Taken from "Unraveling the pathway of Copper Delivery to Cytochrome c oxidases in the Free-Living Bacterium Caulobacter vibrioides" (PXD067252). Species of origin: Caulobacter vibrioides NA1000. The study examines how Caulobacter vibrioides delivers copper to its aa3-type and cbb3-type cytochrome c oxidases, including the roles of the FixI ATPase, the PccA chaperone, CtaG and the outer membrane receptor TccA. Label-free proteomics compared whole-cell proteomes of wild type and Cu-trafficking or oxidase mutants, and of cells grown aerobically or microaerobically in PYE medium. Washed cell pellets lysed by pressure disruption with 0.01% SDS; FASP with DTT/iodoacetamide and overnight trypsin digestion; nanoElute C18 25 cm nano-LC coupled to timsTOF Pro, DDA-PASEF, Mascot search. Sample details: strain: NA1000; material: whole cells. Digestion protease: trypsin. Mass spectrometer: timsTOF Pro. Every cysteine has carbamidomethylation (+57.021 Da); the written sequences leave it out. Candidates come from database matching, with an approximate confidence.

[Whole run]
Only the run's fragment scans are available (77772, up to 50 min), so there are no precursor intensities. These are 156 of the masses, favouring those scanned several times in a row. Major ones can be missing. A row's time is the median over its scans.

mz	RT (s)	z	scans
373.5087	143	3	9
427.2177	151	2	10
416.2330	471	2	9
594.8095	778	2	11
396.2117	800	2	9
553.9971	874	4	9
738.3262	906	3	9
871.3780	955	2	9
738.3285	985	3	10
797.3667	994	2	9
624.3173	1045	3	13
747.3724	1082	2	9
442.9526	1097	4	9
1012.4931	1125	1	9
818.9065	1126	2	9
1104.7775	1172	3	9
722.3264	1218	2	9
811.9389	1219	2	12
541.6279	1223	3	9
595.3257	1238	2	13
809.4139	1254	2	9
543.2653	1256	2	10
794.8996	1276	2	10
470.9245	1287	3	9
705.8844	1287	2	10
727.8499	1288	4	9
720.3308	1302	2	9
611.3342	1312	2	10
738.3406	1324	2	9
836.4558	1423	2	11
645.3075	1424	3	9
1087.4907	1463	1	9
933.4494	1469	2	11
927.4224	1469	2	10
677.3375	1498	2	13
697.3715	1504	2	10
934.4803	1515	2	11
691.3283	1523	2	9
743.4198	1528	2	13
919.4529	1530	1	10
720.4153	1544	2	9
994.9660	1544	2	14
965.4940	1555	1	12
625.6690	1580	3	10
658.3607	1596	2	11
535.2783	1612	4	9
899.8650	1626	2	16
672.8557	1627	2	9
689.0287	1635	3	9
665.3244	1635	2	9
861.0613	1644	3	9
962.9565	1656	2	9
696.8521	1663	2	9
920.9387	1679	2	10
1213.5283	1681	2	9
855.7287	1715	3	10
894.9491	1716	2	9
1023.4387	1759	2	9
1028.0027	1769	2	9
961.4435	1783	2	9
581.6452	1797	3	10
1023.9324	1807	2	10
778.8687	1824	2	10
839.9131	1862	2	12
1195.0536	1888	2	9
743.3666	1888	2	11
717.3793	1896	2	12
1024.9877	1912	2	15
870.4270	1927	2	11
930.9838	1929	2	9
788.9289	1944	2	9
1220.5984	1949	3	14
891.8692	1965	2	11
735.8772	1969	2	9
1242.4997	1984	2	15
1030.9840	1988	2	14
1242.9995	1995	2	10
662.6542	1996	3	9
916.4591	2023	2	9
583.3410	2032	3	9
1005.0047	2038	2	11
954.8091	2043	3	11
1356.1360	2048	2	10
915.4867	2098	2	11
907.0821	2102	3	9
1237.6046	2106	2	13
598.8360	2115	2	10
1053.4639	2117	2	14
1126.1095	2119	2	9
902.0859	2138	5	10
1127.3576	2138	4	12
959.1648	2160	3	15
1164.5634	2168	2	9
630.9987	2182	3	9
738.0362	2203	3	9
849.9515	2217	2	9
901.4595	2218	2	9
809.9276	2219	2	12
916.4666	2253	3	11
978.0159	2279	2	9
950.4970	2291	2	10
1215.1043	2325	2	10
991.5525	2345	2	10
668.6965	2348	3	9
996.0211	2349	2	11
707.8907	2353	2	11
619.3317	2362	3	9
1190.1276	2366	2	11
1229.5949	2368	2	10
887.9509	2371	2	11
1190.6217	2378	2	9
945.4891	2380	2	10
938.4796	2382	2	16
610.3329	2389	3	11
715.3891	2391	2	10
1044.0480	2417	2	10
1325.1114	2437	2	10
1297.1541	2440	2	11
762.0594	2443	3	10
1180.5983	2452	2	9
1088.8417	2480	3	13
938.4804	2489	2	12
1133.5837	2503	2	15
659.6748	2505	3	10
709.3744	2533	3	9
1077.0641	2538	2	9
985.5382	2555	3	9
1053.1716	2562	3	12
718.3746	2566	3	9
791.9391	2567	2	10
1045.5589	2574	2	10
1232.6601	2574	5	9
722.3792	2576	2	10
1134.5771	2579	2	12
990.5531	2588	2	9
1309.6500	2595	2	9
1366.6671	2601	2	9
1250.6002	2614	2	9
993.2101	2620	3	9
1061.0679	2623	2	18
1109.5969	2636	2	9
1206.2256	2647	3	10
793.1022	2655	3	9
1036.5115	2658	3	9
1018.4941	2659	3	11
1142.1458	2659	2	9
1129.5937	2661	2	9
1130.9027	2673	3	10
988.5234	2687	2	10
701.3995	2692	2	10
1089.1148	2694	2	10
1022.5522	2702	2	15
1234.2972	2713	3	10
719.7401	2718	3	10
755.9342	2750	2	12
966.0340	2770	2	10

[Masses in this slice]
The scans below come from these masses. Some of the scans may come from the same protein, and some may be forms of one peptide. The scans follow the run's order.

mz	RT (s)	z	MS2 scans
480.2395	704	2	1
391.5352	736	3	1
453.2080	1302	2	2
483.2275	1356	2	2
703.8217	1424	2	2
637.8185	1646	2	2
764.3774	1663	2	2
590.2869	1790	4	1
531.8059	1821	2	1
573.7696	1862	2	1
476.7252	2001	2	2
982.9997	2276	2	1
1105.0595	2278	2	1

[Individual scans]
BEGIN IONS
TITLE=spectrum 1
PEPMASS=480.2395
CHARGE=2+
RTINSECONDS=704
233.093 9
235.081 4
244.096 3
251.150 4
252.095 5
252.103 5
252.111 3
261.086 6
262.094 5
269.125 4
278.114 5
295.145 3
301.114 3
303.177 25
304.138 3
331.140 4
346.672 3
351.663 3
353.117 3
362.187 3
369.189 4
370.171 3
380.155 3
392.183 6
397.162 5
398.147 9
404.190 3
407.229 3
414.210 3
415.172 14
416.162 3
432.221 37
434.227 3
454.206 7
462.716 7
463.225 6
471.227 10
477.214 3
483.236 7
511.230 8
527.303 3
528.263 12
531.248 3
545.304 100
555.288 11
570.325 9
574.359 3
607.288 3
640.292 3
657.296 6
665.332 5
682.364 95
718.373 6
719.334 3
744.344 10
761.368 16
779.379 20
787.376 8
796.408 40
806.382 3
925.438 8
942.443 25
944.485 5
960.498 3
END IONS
Possible sequences:
1) YNHLEQR | 99%
Ions assigned: y2 (303.18), y3 (432.22), y4 (545.30), y5 (682.36), y6 (796.41), b2 (278.11), b3 (415.17), b5 (657.30), y3-H2O (414.21), y5-NH3 (665.33), y6-NH3 (779.38), b2-NH3 (261.09), b3-H2O (397.16), b3-NH3 (398.15), b4-NH3 (511.23), HL internal (251.15), NH internal (252.11)

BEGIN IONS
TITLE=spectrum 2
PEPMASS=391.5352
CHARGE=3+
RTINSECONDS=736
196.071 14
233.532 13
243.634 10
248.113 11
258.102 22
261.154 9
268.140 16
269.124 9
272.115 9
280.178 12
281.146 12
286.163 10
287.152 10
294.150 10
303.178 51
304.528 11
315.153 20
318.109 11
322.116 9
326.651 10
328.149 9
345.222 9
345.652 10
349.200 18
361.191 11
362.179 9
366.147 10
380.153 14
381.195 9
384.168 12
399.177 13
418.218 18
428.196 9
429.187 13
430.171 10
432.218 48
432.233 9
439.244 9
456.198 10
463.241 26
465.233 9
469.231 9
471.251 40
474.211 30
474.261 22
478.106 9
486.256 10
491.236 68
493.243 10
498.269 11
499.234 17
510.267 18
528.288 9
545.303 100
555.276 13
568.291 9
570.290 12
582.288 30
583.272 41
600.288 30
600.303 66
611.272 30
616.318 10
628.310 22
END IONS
Against scan 1, the neutral mass is about 213.12 Da heavier. The peaks in common include that scan's y2, y3 and y4. Moved by the same mass: scan 1's b2 to 491.24 (b4 here).
Possible sequences:
1) GRYNHLEQR | 98%
Ions assigned: y2 (303.18), y3 (432.22), y4 (545.30), b4 (491.24), y4-NH3 (528.29), b4-NH3 (474.21), b5-NH3 (611.27), a3 (349.20), a4 (463.24)

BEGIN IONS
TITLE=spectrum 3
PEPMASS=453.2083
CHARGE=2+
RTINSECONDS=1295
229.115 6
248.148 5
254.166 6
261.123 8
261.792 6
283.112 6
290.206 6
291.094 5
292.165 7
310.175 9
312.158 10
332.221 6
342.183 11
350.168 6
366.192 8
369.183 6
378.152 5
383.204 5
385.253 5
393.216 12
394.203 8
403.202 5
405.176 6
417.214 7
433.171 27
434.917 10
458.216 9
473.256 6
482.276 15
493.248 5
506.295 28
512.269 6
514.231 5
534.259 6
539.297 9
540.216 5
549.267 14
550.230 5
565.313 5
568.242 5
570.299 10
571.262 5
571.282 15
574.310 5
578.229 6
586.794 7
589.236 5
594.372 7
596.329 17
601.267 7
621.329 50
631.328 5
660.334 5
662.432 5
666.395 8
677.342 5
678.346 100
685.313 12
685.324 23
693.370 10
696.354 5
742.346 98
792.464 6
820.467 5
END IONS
Possible sequences:
1) YGDLM[Oxidation]YK | 98%
Ions assigned: y2 (310.18), y4 (570.30), y5 (685.32), y6 (742.35), y2-H2O (292.17), y3-CH4SO (393.22), y4-CH4SO (506.30), y5-CH4SO (621.33), y6-CH4SO (678.35), b5-H2O (578.23)

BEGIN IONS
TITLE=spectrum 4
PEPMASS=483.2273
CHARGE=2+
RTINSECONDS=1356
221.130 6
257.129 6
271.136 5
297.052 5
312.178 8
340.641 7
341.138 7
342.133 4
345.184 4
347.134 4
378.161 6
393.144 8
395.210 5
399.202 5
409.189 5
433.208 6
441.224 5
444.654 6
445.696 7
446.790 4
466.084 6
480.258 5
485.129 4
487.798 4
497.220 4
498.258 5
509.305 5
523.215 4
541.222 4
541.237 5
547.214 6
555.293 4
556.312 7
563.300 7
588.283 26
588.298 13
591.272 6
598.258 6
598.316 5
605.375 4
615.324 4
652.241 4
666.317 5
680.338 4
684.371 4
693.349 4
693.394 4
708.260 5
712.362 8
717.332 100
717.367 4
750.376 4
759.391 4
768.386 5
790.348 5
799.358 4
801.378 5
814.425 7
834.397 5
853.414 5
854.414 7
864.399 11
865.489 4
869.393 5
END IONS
Possible sequences:
1) TFEFEHR | 99%
Ions assigned: y2 (312.18), y3 (441.22), y4 (588.28), y5 (717.33), y6 (864.40), b3 (378.16), a2 (221.13)

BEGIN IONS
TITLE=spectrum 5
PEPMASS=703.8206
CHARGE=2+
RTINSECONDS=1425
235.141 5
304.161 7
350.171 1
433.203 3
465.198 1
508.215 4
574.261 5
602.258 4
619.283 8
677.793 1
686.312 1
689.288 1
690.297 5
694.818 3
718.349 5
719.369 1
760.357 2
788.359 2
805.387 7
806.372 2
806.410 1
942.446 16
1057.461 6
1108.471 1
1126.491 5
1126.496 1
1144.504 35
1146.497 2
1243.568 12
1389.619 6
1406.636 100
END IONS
Possible sequences:
1) YVSDHSVWEER | 99%
Ions assigned: y2 (304.16), y3 (433.20), y4 (619.28), y5 (718.35), y6 (805.39), y7 (942.45), y8 (1057.46), y9 (1144.50), y10 (1243.57), b3 (350.17), b4 (465.20), b5 (602.26), b6 (689.29), b7 (788.36), y9-H2O (1126.49), a2 (235.14), a5 (574.26), a7 (760.36), precursor-H2O++ (694.82), precursor (1406.64)

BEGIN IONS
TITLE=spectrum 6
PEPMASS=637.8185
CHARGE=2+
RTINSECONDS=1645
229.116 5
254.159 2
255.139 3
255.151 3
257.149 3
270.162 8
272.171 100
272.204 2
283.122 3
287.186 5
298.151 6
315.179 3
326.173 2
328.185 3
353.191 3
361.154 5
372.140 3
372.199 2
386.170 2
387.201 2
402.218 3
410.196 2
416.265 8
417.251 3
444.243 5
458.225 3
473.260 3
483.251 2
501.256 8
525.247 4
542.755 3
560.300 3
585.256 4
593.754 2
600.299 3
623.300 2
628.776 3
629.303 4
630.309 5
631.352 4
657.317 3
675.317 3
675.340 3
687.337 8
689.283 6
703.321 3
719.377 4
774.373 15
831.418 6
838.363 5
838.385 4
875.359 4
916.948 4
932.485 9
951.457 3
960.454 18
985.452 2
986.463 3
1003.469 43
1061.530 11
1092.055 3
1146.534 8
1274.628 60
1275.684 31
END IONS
Possible sequences:
1) KWWSSGVGDPR | 99%
Ions assigned: y2 (272.17), y3 (387.20), y6 (600.30), y7 (687.34), y8 (774.37), y9 (960.45), y10 (1146.53), b2 (315.18), b3 (501.26), b5 (675.32), b7 (831.42), b9 (1003.47), y2-H2O (254.16), b2-NH3 (298.15), b3-H2O (483.25), b5-H2O (657.32), b9-H2O (985.45), a2 (287.19), a3 (473.26), precursor-NH3++ (629.30), precursor (1274.63), b9-H2O isotope (986.46)

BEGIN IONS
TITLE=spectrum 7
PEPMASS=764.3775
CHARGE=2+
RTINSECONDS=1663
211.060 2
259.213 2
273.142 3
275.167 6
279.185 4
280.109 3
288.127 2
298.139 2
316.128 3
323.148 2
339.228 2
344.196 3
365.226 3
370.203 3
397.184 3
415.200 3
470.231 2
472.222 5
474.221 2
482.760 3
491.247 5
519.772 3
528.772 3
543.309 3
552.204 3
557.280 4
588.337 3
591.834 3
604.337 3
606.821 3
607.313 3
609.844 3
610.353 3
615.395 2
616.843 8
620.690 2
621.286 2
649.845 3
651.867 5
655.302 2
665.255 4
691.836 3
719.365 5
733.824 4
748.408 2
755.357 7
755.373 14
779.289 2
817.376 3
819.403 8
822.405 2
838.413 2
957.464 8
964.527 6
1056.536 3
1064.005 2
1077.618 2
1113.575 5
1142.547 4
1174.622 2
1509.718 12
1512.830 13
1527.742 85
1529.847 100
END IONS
Possible sequences:
1) EWVGVHTDISEQK | 98%
Ions assigned: y2 (275.17), y4 (491.25), y5 (604.34), y6 (719.37), y8 (957.46), y9 (1056.54), y9++ (528.77), y10 (1113.58), y10++ (557.28), y11++ (606.82), b2 (316.13), b3 (415.20), b4 (472.22), y4-NH3 (474.22), y8-H2O++ (470.23), y9-H2O++ (519.77), b3-H2O (397.18), precursor-H2O++ (755.37), precursor (1527.74)

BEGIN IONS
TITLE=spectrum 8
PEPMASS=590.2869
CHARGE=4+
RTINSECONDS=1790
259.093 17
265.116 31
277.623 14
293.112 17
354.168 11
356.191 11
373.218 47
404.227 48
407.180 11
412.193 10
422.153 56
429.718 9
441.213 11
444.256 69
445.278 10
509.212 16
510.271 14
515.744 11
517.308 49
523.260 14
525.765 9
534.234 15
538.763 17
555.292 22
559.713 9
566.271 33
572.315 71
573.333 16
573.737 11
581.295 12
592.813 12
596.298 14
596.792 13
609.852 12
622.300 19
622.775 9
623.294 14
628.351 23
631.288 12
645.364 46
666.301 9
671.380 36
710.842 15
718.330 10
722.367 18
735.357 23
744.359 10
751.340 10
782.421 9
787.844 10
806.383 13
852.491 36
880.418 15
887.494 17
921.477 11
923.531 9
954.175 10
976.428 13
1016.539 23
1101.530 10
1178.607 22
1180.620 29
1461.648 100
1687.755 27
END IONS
Possible sequences:
1) GENHALVHWSESGGPEVQAPTR | 90%
Ions assigned: y3 (373.22), y4 (444.26), y5 (572.32), y6 (671.38), b5 (509.21), b6 (622.30), b8++ (429.72), b10++ (566.27), b14 (1461.65), b16 (1687.76), y3-NH3 (356.19), y5-NH3 (555.29), y7-H2O (782.42)
Probable second peptide in the scan: YEELQITAGR (2+, m/z 590.30): b2 (293.11), y4 (404.23), b3 (422.15), y5 (517.31), y6 (645.36), y8 (887.49), y9 (1016.54)

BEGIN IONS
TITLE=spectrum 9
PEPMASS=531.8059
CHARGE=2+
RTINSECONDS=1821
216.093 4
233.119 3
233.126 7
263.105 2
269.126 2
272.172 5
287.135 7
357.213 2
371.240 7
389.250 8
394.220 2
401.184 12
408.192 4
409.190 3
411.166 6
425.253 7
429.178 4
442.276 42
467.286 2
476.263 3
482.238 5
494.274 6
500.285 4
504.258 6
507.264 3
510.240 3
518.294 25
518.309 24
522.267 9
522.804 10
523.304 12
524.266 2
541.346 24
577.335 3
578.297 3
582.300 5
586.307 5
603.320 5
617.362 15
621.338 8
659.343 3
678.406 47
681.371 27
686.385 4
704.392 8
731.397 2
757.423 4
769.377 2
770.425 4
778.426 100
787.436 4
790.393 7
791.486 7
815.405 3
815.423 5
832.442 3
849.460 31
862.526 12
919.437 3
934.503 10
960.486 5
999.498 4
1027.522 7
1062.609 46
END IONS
Possible sequences:
1) EAALHVPGIR | 99%
Ions assigned: y4 (442.28), y5 (541.35), y6 (678.41), y7 (791.49), y8 (862.53), y9++ (467.29), b5 (522.27), b6 (621.34), y4-NH3 (425.25), b5-H2O (504.26), b6-H2O (603.32), a5 (494.27), precursor-H2O++ (522.80), precursor (1062.61), precursor-H2O++ isotope (523.30)
Probable second peptide in the scan: SQAPYFVPR (2+, m/z 532.78): y2 (272.17), b3 (287.14), y3 (371.24), y4 (518.31), y5 (681.37), y6 (778.43), y7 (849.46)

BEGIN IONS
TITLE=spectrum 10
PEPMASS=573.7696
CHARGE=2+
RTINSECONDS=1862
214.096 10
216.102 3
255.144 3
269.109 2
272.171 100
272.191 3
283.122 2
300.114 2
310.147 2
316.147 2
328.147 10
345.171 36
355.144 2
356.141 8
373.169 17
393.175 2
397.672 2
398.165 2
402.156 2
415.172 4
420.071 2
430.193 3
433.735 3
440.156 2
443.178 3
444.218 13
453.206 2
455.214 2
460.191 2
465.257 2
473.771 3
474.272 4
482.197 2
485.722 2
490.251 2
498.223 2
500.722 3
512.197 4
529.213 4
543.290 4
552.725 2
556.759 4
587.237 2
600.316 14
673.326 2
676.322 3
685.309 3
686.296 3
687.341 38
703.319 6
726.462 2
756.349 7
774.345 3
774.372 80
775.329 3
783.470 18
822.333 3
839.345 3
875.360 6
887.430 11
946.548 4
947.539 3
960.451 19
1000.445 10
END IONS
Compared with scan 6, this peptide measures about 128.10 Da lighter. Shared peaks include scan 6's y2, y7, y8 and y9. Shifted by that mass: that scan's b7 to 703.32 (b6 here), b9 to 875.36 (b8 here).
Possible sequences:
1) WWSSGVGDPR | 99%
Ions assigned: y2 (272.17), y4 (444.22), y5 (543.29), y6 (600.32), y7 (687.34), y8 (774.37), y9 (960.45), b2 (373.17), b3 (460.19), b6 (703.32), b8 (875.36), y2-NH3 (255.14), y8-H2O (756.35), b4-H2O (529.21), b6-H2O (685.31), a2 (345.17)

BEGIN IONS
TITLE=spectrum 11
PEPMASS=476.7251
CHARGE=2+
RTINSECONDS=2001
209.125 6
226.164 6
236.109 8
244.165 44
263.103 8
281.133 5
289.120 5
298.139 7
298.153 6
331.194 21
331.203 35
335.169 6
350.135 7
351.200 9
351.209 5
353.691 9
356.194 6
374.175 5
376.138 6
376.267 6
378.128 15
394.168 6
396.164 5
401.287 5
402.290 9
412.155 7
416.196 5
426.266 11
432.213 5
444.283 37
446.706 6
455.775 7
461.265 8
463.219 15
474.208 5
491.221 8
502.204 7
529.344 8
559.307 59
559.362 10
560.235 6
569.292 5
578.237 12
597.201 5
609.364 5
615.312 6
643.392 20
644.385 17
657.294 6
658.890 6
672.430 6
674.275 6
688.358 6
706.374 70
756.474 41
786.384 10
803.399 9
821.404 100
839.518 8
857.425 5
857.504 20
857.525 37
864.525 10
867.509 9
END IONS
Possible sequences:
1) MDFDISPK | 99%
Ions assigned: y2 (244.17), y3 (331.19), y4 (444.28), y5 (559.31), y6 (706.37), y6++ (353.69), y7 (821.40), y4-H2O (426.27), y6-H2O (688.36), y7-H2O (803.40), DF internal (263.10), DFD internal (378.13), FDIS internal (463.22)

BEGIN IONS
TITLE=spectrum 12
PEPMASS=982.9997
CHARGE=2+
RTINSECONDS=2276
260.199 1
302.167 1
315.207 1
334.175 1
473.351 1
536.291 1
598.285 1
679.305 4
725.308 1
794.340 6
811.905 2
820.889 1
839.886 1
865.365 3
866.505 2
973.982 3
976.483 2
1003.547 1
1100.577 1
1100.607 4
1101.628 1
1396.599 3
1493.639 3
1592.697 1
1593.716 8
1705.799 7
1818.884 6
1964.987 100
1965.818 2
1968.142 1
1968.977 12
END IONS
Possible sequences:
1) PVFGYDDAPHGHAEVILK | 90%
Ions assigned: y2 (260.20), y8 (866.51), y10 (1100.61), b6 (679.31), b7 (794.34), b8 (865.37), b14 (1493.64), b15 (1592.70), b16 (1705.80), b17 (1818.88), precursor-H2O++ (973.98), precursor (1964.99)

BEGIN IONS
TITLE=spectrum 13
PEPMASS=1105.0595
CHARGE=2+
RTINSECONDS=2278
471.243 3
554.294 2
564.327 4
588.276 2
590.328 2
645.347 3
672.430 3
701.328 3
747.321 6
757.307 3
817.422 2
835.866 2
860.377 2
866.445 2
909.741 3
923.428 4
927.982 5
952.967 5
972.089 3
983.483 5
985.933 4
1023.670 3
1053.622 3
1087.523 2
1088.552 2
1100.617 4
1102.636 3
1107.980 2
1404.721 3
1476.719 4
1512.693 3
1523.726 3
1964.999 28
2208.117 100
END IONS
Possible sequences:
1) MLPVFGYDDAPHGHAEVILK | 90%
Ions assigned: y6 (672.43), y10 (1100.62), y18 (1965.00), b6 (645.35), b8 (923.43), b16-H2O++ (860.38)

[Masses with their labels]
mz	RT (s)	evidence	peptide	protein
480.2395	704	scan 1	YNHLEQR	Ferrichrome-iron receptor (A0A0H3C999)
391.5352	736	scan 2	GRYNHLEQR	Ferrichrome-iron receptor (A0A0H3C999)
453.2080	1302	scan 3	YGDLM[Oxidation]YK	Acyl-CoA dehydrogenase (A0A0H3C5E8)
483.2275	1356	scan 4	TFEFEHR	histidine kinase (A0A0H3CBI6)
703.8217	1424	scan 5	YVSDHSVWEER	Acyl-CoA dehydrogenase (A0A0H3C5E8)
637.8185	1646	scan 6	KWWSSGVGDPR	Acyl-CoA dehydrogenase (A0A0H3C5E8)
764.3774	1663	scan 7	EWVGVHTDISEQK	histidine kinase (A0A0H3CBI6)
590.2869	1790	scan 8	GENHALVHWSESGGPEVQAPTR	histidine kinase (A0A0H3CBI6)
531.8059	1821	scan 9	EAALHVPGIR	Acyl-CoA dehydrogenase (A0A0H3C5E8)
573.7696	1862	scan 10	WWSSGVGDPR	Acyl-CoA dehydrogenase (A0A0H3C5E8)
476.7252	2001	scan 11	MDFDISPK	Acyl-CoA dehydrogenase (A0A0H3C5E8)
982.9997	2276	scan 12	PVFGYDDAPHGHAEVILK	Acyl-CoA dehydrogenase (A0A0H3C5E8)
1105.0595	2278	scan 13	MLPVFGYDDAPHGHAEVILK	Acyl-CoA dehydrogenase (A0A0H3C5E8)

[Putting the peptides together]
- Scans 1 and 2: 2 peptides of Ferrichrome-iron receptor (CCNA_01856, A0A0H3C999). These scans cover residues 282-290 of its 732 residues.
- Scans 3, 5, 6, 9, 10, 11, 12 and 13: 8 peptides of Acyl-CoA dehydrogenase (CCNA_00726, A0A0H3C5E8). These scans cover residues 1-8, 178-188, 226-245, 305-315, 414-420 and 426-435 of its 435 residues.
- Scans 4, 7 and 8: 3 peptides of histidine kinase (CCNA_03143, A0A0H3CBI6). These scans cover residues 205-211, 238-250 and 514-535 of its 589 residues.